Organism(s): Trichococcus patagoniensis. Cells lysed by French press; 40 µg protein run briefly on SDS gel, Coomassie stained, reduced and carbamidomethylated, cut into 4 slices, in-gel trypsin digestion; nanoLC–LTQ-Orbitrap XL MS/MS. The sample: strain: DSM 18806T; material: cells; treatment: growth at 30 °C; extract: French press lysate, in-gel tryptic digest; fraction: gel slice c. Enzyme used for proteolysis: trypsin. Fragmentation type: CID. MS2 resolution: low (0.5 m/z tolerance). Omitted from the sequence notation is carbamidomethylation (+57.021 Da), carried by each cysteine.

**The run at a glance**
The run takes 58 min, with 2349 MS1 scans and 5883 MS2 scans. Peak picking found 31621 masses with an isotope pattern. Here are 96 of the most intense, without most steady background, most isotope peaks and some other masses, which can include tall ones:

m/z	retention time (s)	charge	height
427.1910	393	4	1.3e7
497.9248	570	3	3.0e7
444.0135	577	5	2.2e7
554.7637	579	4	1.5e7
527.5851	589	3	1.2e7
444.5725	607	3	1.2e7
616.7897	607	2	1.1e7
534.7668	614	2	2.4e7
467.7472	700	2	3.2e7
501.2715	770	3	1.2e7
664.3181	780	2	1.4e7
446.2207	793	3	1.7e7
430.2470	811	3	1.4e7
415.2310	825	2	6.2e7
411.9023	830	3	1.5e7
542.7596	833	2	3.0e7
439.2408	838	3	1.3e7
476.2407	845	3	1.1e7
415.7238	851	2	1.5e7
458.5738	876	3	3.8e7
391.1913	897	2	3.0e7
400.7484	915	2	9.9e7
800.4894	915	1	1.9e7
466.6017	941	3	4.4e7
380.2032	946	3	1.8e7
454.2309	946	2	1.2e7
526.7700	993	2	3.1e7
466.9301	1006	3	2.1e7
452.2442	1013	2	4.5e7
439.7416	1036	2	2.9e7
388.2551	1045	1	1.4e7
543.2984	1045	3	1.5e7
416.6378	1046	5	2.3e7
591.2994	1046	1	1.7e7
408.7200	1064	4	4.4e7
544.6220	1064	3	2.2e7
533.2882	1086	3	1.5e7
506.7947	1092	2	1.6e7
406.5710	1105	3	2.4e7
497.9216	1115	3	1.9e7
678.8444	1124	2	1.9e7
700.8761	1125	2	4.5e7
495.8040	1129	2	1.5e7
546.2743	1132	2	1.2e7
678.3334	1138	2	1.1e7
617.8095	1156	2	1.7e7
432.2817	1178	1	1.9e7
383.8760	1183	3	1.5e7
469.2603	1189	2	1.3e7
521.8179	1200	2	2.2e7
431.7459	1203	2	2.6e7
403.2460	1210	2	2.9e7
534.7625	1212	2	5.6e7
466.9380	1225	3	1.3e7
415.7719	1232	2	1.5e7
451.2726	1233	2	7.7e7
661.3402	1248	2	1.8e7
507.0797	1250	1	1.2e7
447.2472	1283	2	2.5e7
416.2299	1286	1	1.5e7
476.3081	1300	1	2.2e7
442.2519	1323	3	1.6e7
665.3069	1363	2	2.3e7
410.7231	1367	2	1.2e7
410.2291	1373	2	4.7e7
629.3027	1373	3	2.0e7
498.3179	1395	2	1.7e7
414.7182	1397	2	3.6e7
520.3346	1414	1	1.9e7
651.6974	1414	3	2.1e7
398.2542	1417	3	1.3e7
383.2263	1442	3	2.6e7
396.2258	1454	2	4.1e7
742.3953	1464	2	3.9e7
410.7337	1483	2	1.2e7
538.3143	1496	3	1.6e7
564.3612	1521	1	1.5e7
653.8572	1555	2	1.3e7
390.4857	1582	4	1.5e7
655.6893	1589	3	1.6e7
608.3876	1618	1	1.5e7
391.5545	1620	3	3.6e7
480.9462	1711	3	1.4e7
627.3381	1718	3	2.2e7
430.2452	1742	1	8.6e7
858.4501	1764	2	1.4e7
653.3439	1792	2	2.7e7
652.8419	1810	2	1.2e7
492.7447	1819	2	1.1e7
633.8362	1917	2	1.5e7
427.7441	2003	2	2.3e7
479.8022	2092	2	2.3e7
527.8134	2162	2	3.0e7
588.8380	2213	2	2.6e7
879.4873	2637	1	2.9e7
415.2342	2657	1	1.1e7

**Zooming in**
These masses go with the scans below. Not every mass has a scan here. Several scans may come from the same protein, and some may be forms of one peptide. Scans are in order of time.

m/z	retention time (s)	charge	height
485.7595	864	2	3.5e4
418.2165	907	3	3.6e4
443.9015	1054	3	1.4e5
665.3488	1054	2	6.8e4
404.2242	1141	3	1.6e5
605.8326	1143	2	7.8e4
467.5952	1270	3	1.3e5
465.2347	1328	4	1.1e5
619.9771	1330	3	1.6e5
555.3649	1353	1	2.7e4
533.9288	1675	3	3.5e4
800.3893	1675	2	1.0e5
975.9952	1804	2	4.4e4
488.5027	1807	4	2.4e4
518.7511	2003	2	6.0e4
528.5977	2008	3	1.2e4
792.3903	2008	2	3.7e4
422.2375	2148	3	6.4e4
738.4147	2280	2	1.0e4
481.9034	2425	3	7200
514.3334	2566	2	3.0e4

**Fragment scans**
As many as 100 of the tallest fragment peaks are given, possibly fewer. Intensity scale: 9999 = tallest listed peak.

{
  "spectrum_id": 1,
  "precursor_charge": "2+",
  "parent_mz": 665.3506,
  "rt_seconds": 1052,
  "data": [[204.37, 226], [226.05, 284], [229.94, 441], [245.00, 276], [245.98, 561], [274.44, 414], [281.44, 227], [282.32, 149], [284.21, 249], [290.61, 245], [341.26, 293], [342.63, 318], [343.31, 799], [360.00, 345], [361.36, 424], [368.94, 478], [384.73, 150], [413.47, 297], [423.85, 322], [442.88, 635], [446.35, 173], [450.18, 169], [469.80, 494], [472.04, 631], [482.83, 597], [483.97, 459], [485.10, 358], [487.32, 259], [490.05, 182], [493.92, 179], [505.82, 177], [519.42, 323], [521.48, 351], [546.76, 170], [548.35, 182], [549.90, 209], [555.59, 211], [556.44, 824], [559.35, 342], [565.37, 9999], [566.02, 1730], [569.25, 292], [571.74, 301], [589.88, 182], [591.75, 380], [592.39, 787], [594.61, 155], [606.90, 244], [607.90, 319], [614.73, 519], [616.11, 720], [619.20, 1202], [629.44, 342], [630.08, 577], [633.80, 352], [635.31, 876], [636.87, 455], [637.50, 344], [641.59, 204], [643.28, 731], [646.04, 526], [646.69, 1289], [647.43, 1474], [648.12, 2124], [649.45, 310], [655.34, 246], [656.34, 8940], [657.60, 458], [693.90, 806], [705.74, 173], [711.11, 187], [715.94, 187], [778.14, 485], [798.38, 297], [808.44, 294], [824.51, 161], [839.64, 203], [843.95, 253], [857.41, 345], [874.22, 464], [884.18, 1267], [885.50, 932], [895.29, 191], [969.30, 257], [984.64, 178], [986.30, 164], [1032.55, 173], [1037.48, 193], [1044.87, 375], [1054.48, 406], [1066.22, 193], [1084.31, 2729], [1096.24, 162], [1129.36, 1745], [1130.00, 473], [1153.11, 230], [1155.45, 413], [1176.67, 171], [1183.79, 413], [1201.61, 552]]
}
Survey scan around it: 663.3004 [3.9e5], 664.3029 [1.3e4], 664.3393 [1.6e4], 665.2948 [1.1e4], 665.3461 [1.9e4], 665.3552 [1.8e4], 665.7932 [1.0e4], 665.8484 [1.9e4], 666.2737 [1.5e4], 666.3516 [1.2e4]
Peak annotations: {"245.98": "y2", "368.94": "b4", "556.44": "y10-H2O++", "565.37": "y10++", "619.20": "y5", "656.34": "parent-H2O++", "969.30": "b9", "1084.31": "b10", "1129.36": "y10"}
Rank 1: VTPADKVEEDVK
Probability correct: 99%
Lower-ranked matches: n/a
Protein: Putative phosphoglycerate mutase (C8U37_105174, A0A2T5IN77)

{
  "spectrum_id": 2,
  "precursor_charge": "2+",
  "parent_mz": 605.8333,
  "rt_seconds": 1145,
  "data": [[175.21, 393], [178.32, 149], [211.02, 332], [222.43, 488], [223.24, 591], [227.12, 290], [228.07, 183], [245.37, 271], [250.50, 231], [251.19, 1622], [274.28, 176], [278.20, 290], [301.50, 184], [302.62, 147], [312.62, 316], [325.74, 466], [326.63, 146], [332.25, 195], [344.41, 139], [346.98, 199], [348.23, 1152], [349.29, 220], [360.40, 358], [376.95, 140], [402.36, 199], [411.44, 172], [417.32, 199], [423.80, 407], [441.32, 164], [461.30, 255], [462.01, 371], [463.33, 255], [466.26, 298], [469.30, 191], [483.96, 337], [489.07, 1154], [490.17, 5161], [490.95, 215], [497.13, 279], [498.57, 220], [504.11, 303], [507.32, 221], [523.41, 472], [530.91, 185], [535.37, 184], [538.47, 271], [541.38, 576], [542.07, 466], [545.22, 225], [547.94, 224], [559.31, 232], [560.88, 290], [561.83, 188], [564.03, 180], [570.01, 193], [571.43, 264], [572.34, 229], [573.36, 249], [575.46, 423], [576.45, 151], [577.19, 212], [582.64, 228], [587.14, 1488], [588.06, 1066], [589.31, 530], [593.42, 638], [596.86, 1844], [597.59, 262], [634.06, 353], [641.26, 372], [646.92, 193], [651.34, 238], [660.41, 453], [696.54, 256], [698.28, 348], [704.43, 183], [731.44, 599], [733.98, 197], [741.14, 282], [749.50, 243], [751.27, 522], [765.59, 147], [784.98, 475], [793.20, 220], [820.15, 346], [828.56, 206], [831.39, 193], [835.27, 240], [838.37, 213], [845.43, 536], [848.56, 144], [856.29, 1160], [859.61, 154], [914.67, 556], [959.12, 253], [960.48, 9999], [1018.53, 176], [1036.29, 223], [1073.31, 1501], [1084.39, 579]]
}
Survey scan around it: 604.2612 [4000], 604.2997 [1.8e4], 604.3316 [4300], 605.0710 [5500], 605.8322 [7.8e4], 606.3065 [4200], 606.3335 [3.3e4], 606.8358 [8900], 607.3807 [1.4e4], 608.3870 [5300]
Peak annotations: {"175.21": "y1", "251.19": "b2", "348.23": "b3-H2O", "573.36": "y5", "596.86": "parent-H2O++", "660.41": "y6", "731.44": "y7", "751.27": "b7", "838.37": "b8", "845.43": "y8", "960.48": "y9"}
Rank 1: HLDNASISVVR
Probability correct: 99%
Lower-ranked matches: n/a
Protein: Putative phosphoglycerate mutase (C8U37_105174, A0A2T5IN77)

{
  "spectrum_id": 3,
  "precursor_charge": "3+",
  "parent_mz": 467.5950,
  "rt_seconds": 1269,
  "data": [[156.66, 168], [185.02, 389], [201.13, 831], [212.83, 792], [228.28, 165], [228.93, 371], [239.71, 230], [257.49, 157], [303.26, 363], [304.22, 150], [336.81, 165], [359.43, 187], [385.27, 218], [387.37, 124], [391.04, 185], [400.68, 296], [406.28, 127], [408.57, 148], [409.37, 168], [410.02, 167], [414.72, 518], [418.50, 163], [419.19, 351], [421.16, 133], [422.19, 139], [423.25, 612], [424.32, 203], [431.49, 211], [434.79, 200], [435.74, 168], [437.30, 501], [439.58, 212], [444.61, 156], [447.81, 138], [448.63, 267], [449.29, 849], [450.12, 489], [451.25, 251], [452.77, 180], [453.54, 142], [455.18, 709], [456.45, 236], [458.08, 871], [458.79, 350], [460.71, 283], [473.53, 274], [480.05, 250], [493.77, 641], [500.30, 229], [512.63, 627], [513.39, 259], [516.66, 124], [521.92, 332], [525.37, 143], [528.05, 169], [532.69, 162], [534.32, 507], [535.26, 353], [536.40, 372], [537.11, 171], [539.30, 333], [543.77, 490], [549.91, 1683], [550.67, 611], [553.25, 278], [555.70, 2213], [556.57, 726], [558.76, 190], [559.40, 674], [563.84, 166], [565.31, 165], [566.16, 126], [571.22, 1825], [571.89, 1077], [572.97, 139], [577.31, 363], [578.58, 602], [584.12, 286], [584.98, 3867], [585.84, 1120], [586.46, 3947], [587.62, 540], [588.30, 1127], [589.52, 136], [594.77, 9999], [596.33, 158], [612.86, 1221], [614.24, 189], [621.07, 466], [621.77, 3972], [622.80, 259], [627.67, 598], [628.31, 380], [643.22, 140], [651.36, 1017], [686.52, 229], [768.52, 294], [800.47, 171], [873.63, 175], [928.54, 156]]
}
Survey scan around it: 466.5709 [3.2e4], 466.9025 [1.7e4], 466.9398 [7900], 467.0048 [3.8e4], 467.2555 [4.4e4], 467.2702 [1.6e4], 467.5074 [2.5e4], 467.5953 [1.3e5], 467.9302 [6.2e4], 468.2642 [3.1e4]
Peak annotations: {"437.30": "y8++", "493.77": "y9++", "521.92": "b10++", "559.40": "y10++", "594.77": "y11++", "651.36": "y12++"}
Rank 1: VLAMLGSQKNPSR
Probability correct: 99%
Lower-ranked matches: n/a
Protein: dITP/XTP pyrophosphatase (C8U37_109122, A0A2T5IKL8)

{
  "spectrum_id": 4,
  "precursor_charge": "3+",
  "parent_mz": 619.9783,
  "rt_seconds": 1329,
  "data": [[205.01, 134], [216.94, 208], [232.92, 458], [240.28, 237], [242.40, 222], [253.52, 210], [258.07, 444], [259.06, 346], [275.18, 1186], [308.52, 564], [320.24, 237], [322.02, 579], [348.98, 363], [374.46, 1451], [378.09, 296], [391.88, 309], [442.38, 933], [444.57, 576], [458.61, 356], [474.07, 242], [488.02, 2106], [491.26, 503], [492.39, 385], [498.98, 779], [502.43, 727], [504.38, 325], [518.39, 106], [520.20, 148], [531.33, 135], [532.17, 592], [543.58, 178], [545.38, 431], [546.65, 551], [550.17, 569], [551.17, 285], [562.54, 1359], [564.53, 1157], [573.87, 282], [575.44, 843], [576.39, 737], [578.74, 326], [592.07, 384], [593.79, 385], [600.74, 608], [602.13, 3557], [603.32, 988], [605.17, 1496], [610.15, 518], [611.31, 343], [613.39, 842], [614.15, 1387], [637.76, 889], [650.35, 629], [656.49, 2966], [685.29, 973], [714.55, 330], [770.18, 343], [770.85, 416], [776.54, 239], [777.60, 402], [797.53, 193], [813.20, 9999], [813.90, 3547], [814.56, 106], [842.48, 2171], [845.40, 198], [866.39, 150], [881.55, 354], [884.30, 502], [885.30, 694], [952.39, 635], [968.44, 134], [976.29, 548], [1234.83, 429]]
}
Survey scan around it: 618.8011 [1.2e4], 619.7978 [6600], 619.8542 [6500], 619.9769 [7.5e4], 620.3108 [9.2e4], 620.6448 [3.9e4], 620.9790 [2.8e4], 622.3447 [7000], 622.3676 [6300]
Peak annotations: {"605.17": "a6 or y10-NH3++", "613.39": "y10++", "614.15": "parent-H2O+++", "813.20": "y14++", "842.48": "b15++", "976.29": "b9"}
Rank 1: TMAELSDVEKNQISHR
Probability correct: 95%
Lower-ranked matches: n/a
Protein: dITP/XTP pyrophosphatase (C8U37_109122, A0A2T5IKL8)

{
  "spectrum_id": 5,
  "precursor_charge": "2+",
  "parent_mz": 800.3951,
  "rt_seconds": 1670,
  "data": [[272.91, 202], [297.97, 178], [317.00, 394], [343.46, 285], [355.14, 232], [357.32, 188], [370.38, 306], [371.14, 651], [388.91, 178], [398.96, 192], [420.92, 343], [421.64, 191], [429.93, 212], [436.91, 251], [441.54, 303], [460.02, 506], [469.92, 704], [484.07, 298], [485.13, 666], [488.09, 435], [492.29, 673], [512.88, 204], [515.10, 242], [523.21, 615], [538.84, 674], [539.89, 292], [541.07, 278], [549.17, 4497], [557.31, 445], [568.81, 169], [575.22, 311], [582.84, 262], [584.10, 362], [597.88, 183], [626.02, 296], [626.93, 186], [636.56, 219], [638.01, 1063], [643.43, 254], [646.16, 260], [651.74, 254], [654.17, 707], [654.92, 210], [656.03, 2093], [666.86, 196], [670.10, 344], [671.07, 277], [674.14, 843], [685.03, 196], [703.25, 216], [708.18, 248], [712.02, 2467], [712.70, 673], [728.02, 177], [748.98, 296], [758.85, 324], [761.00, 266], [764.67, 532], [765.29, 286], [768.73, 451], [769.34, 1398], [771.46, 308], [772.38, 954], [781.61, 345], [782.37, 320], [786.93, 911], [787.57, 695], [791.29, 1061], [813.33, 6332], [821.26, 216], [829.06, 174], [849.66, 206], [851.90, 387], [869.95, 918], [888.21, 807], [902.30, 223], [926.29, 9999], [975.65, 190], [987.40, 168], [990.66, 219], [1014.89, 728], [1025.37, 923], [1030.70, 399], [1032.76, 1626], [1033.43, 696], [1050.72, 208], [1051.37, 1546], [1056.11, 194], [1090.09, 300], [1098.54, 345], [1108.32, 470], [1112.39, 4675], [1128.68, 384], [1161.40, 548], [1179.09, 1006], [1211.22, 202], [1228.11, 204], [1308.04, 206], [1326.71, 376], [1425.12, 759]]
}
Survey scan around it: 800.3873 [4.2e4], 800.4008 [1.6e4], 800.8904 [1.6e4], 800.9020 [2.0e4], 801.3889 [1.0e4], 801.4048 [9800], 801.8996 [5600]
Peak annotations: {"420.92": "y3", "460.02": "a5", "469.92": "b5-H2O", "488.09": "b5", "492.29": "y4", "549.17": "y5", "575.22": "b6", "656.03": "b7-H2O", "674.14": "b7", "712.02": "y6", "769.34": "b8-H2O", "786.93": "b8", "791.29": "parent-H2O++", "813.33": "y7", "888.21": "b9", "926.29": "y8", "1025.37": "y9", "1033.43": "b10-H2O", "1051.37": "b10", "1108.32": "b11", "1112.39": "y10", "1161.40": "b12-H2O", "1179.09": "b12"}
Rank 1: EGSDVSVITYGAM[Oxidation]VR
Probability correct: 99%
Lower-ranked matches: n/a
Protein: Pyruvate dehydrogenase E1 component beta subunit (C8U37_101218, A0A2T5IRC7)

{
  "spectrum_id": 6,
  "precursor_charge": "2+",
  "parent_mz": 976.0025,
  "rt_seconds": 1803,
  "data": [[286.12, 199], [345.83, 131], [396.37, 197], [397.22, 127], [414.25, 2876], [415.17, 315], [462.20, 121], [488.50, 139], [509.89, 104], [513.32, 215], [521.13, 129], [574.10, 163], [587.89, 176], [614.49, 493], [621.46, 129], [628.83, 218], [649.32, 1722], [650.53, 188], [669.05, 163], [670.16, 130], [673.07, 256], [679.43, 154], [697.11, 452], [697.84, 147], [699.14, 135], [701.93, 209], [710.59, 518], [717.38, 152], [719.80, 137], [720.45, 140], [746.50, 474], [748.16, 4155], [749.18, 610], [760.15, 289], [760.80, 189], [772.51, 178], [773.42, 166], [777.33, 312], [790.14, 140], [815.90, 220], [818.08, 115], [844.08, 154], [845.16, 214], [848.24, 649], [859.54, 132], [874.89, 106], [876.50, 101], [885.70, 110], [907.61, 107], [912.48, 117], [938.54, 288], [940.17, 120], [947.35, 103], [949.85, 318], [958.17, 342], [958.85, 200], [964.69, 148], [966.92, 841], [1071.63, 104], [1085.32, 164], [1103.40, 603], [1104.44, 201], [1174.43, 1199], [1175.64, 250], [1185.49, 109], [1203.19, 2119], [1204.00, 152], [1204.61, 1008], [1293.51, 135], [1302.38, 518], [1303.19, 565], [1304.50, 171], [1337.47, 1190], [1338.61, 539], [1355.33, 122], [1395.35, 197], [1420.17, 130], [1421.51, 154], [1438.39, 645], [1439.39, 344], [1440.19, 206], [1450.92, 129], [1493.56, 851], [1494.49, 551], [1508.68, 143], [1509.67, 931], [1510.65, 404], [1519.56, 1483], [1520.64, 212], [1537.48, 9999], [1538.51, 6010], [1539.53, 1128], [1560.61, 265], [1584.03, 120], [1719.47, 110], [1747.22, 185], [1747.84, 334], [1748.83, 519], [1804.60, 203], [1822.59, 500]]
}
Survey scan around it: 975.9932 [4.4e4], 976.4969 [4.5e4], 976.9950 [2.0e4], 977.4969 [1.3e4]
Peak annotations: {"414.25": "y4", "415.17": "y4 13C", "513.32": "y5", "649.32": "b5", "748.16": "b6", "749.18": "b6 13C", "777.33": "y7", "845.16": "b7", "848.24": "y8", "966.92": "parent-H2O++", "1103.40": "b9", "1104.44": "b9 13C", "1174.43": "b10", "1203.19": "y11", "1204.00": "y11 13C", "1302.38": "y12", "1337.47": "b11", "1338.61": "b11 13C", "1438.39": "b12", "1439.39": "b12 13C", "1509.67": "a13", "1519.56": "b13-H2O", "1537.48": "b13", "1538.51": "b13 13C", "1560.61": "y14", "1747.84": "b15", "1804.60": "b16"}
Rank 1: SFREEVPEEAYTVPIGK
Probability correct: 99%
Lower-ranked matches: n/a
Protein: Pyruvate dehydrogenase E1 component beta subunit (C8U37_101218, A0A2T5IRC7)

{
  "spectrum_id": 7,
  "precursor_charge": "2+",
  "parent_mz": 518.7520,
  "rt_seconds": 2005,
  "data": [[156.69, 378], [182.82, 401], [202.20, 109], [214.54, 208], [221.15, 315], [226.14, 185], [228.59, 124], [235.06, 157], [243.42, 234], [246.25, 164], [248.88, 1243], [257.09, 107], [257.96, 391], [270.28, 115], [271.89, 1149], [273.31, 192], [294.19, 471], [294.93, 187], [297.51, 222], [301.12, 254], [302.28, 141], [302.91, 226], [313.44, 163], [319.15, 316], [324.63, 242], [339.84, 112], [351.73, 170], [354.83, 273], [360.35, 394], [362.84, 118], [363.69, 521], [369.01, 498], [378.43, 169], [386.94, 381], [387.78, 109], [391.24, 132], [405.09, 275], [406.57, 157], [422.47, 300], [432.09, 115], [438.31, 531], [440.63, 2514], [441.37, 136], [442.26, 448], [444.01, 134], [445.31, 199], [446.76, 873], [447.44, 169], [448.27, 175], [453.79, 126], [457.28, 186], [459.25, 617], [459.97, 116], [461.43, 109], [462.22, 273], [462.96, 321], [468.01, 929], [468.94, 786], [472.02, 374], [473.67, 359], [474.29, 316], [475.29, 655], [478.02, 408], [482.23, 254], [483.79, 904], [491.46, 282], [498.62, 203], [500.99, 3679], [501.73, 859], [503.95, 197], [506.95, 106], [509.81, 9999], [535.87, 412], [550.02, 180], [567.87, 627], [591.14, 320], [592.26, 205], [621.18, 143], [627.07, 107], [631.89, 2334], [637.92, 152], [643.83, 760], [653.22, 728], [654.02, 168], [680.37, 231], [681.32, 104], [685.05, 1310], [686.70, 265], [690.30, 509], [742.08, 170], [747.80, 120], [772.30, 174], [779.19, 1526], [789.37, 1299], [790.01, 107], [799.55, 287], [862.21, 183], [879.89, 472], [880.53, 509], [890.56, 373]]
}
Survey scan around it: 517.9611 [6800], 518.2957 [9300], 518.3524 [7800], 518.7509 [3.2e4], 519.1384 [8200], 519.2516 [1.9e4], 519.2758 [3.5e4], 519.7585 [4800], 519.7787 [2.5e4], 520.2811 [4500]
Peak annotations: {"257.96": "b3", "386.94": "b4-H2O", "387.78": "b4-H2O 13C", "405.09": "b4", "440.63": "y6++", "509.81": "parent-H2O++", "631.89": "y4", "779.19": "y5"}
Rank 1: GVTFYFM[Oxidation]R
Probability correct: 95%
Lower-ranked matches: n/a
Protein: Putative phosphoglycerate mutase (C8U37_105174, A0A2T5IN77)

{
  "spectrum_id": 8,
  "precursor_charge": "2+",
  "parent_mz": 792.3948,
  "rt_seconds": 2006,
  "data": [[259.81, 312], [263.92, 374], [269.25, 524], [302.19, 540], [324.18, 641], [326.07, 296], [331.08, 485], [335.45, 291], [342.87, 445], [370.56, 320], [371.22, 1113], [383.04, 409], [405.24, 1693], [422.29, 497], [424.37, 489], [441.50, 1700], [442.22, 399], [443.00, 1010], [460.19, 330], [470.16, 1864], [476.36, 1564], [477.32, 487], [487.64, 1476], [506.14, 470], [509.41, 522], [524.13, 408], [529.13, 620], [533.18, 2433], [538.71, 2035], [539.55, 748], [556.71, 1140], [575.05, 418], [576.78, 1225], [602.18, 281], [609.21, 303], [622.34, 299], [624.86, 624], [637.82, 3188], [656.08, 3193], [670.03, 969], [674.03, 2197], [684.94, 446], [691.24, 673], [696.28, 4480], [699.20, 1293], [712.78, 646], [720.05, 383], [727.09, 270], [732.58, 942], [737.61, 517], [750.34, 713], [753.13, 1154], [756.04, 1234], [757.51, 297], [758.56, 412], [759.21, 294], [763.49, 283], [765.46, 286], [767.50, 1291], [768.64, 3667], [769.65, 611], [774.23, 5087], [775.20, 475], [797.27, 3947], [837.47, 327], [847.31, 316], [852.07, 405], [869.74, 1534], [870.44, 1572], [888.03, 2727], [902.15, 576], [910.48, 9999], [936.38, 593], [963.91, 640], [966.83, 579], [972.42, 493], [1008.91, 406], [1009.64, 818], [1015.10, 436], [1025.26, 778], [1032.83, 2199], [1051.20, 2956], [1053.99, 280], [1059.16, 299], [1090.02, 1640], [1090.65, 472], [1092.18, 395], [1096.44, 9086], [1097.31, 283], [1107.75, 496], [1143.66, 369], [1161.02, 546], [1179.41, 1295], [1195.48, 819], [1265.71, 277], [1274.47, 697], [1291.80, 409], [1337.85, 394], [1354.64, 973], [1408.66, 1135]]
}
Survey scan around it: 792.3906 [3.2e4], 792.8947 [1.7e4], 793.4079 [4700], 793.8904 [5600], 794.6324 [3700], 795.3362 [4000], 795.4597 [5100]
Relative to scan 5, the neutral mass is about 16.00 Da lighter. The peaks in common include that scan's b6, b7, b10 and b12. Shifted by that mass: scan 5's y3 to 405.24, y4 to 476.36, y5 to 533.18, y6 to 696.28, y7 to 797.27.
Peak annotations: {"405.24": "y3", "460.19": "a5", "470.16": "b5-H2O", "476.36": "y4", "477.32": "y4 13C", "533.18": "y5", "575.05": "b6", "656.08": "y12++ or b7-H2O", "674.03": "b7", "696.28": "y6", "699.20": "y13++", "797.27": "y7", "870.44": "b9-H2O", "910.48": "y8", "1009.64": "y9", "1051.20": "b10", "1096.44": "y10", "1097.31": "y10 13C", "1179.41": "b12", "1195.48": "y11"}
Rank 1: EGSDVSVITYGAMVR
Probability correct: 99%
Lower-ranked matches: n/a
Protein: Pyruvate dehydrogenase E1 component beta subunit (C8U37_101218, A0A2T5IRC7)

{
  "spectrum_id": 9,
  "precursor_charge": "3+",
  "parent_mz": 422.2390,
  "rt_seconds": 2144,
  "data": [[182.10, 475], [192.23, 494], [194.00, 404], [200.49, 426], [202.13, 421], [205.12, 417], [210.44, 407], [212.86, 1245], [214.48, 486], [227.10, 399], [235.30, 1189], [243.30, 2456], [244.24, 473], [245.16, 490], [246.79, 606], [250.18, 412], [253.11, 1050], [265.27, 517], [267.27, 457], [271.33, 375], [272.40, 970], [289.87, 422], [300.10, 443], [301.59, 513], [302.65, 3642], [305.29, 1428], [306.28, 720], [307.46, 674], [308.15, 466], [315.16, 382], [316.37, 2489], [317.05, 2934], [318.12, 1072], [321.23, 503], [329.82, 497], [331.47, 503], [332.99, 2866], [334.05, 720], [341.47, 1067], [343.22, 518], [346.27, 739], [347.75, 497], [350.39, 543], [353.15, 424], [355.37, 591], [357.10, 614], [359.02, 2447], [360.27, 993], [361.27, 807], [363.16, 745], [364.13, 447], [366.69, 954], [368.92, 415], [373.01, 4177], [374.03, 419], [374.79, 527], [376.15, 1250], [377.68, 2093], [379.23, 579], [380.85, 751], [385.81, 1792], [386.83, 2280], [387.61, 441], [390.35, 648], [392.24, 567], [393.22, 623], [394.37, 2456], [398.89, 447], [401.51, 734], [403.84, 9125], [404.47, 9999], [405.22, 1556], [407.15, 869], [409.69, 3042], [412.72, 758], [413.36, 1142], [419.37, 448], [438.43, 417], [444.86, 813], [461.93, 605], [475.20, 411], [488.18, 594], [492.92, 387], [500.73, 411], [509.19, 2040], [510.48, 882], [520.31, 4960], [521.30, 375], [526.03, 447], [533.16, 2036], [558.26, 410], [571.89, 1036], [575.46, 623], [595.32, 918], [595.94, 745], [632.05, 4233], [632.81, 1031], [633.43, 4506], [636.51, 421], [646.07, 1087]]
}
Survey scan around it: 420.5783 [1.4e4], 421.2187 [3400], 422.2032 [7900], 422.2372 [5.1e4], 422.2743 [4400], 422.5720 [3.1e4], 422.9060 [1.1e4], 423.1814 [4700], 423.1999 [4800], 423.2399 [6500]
Peak annotations: {"315.16": "b3", "317.05": "y5++ or b6++", "366.69": "y6++", "373.01": "y3", "374.03": "y3 13C", "520.31": "y4", "521.30": "y4 13C", "533.16": "b5 or y9++", "632.05": "b6", "633.43": "y5"}
Rank 1: AKDFAVLFEPK
Probability correct: 99%
Lower-ranked matches: n/a
Protein: dITP/XTP pyrophosphatase (C8U37_109122, A0A2T5IKL8)

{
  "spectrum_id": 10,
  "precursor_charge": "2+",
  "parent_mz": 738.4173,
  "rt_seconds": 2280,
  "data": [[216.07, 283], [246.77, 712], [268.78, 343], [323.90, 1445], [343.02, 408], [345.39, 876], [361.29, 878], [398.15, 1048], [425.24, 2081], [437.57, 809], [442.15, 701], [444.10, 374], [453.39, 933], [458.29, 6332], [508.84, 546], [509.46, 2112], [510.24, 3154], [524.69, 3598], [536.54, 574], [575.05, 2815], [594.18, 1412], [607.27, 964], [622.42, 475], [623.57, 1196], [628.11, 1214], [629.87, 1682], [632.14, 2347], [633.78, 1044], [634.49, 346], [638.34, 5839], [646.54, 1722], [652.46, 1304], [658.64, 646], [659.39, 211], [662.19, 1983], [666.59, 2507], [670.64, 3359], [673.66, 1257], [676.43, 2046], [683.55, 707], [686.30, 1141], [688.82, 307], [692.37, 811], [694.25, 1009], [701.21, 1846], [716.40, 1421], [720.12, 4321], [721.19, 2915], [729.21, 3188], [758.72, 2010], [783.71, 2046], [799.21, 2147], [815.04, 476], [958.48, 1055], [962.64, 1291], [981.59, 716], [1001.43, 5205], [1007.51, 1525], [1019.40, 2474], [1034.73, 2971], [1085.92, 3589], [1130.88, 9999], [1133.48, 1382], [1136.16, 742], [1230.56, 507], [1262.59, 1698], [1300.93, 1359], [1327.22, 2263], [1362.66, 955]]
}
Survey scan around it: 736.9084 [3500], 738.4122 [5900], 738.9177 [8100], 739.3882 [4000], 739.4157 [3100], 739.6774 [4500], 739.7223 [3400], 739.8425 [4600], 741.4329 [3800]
Peak annotations: {"458.29": "y4", "510.24": "y9++", "638.34": "y11++", "729.21": "parent-H2O++", "799.21": "y7", "962.64": "y8", "1001.43": "b9-NH3 or y9-H2O", "1019.40": "y9", "1230.56": "b11", "1362.66": "y12"}
Rank 1: LSQQGYDLILVAR
Probability correct: 95%
Lower-ranked matches: n/a
Protein: Ketoacyl reductase (C8U37_11440, A0A2T5IHJ4)

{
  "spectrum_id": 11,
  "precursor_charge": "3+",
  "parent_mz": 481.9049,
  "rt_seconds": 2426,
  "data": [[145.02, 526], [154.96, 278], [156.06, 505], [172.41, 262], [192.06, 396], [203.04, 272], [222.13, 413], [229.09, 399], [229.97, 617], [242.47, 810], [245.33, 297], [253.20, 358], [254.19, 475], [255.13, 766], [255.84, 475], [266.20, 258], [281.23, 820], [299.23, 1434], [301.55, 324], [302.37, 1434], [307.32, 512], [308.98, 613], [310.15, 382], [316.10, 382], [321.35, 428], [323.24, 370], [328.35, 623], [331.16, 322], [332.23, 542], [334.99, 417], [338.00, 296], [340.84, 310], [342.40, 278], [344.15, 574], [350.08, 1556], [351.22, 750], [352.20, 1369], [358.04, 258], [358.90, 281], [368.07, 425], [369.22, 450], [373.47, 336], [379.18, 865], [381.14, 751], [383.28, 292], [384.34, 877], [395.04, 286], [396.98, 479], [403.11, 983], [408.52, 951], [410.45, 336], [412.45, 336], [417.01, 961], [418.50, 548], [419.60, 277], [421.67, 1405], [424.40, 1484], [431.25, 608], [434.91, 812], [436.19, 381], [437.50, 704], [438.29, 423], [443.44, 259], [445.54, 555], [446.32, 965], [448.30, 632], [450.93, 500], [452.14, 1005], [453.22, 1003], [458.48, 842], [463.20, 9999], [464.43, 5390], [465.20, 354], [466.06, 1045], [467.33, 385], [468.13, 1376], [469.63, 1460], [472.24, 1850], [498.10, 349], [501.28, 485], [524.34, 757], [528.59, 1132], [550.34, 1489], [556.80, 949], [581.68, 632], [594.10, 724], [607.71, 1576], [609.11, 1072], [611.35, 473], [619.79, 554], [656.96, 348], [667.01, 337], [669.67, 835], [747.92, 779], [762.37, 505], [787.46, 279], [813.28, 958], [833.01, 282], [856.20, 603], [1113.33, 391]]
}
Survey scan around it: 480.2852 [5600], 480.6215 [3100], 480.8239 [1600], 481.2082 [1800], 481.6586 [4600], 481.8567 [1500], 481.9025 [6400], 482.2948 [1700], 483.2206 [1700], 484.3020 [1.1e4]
Peak annotations: {"229.97": "b2", "403.11": "y6++", "452.14": "y7++", "550.34": "y9++", "607.71": "y10++"}
Rank 1: DNDPVVFLEHMK
Probability correct: 45%
Lower-ranked matches: n/a
Protein: Pyruvate dehydrogenase E1 component beta subunit (C8U37_101218, A0A2T5IRC7), if the peptide is right

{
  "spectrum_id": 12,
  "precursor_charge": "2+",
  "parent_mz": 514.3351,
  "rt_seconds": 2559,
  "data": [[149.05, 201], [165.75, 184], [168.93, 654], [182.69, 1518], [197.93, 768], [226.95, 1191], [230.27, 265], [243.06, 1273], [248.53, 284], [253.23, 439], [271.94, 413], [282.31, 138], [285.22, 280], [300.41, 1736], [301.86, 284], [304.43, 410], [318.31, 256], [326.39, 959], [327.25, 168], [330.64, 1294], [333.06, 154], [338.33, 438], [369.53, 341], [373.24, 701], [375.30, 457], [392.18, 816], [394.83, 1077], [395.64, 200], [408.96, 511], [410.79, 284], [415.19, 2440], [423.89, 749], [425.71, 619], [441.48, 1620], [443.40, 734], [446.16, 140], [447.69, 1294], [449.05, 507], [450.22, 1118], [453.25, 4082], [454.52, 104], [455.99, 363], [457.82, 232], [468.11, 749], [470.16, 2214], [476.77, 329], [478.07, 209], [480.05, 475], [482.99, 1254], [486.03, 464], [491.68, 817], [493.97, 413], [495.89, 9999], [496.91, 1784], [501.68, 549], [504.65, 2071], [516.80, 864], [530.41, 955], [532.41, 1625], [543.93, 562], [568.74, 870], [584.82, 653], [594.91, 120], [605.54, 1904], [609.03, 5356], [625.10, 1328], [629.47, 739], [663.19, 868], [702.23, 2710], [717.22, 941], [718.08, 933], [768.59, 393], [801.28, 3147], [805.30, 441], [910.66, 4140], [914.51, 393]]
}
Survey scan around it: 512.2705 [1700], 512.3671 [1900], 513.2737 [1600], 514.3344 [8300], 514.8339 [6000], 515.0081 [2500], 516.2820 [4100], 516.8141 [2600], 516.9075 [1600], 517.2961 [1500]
Peak annotations: {"226.95": "b2", "243.06": "y2-NH3", "326.39": "b3", "373.24": "y3", "457.82": "y8++", "605.54": "y5", "702.23": "y6", "768.59": "b7", "801.28": "y7", "914.51": "y8"}
Rank 1: IIVPTMLLK
Probability correct: 90%
Lower-ranked matches: n/a
Protein: Ketoacyl reductase (C8U37_11440, A0A2T5IHJ4)

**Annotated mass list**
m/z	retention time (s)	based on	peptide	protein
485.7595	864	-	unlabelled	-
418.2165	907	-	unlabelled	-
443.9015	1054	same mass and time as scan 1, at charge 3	VTPADKVEEDVK	Putative phosphoglycerate mutase (A0A2T5IN77)
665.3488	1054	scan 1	VTPADKVEEDVK	Putative phosphoglycerate mutase (A0A2T5IN77)
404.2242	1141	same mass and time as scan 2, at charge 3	HLDNASISVVR	Putative phosphoglycerate mutase (A0A2T5IN77)
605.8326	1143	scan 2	HLDNASISVVR	Putative phosphoglycerate mutase (A0A2T5IN77)
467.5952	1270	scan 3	VLAMLGSQKNPSR	dITP/XTP pyrophosphatase (A0A2T5IKL8)
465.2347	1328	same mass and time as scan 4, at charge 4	TMAELSDVEKNQISHR	dITP/XTP pyrophosphatase (A0A2T5IKL8)
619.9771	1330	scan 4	TMAELSDVEKNQISHR	dITP/XTP pyrophosphatase (A0A2T5IKL8)
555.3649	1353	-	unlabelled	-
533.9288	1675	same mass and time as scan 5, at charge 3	EGSDVSVITYGAM[Oxidation]VR	Pyruvate dehydrogenase E1 component beta subunit (A0A2T5IRC7)
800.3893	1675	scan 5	EGSDVSVITYGAM[Oxidation]VR	Pyruvate dehydrogenase E1 component beta subunit (A0A2T5IRC7)
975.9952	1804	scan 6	SFREEVPEEAYTVPIGK	Pyruvate dehydrogenase E1 component beta subunit (A0A2T5IRC7)
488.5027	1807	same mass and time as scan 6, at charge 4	SFREEVPEEAYTVPIGK	Pyruvate dehydrogenase E1 component beta subunit (A0A2T5IRC7)
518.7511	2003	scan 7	GVTFYFM[Oxidation]R	Putative phosphoglycerate mutase (A0A2T5IN77)
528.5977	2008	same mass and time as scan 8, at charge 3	EGSDVSVITYGAMVR	Pyruvate dehydrogenase E1 component beta subunit (A0A2T5IRC7)
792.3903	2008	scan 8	EGSDVSVITYGAMVR	Pyruvate dehydrogenase E1 component beta subunit (A0A2T5IRC7)
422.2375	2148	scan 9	AKDFAVLFEPK	dITP/XTP pyrophosphatase (A0A2T5IKL8)
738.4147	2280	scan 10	LSQQGYDLILVAR	Ketoacyl reductase (A0A2T5IHJ4)
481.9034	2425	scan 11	DNDPVVFLEHMK (only a guess)	Pyruvate dehydrogenase E1 component beta subunit (A0A2T5IRC7), if the peptide is right
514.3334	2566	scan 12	IIVPTMLLK	Ketoacyl reductase (A0A2T5IHJ4)

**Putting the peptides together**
- Scans 1, 2 and 7: 3 peptides of Putative phosphoglycerate mutase (C8U37_105174, A0A2T5IN77). These scans cover residues 4-11, 195-205 and 239-250 of its 250 residues.
- Scans 3, 4 and 9: 3 peptides of dITP/XTP pyrophosphatase (C8U37_109122, A0A2T5IKL8). These scans cover residues 19-29, 108-120 and 172-187 of its 207 residues.
- Scans 5, 6 and 8: 2 peptides of Pyruvate dehydrogenase E1 component beta subunit (C8U37_101218, A0A2T5IRC7). These scans cover residues 179-195 and 201-215 of its 325 residues. Scan 11 may belong here too.
- Scans 10 and 12: 2 peptides of Ketoacyl reductase (C8U37_11440, A0A2T5IHJ4). These scans cover residues 23-35 and 219-227 of its 254 residues.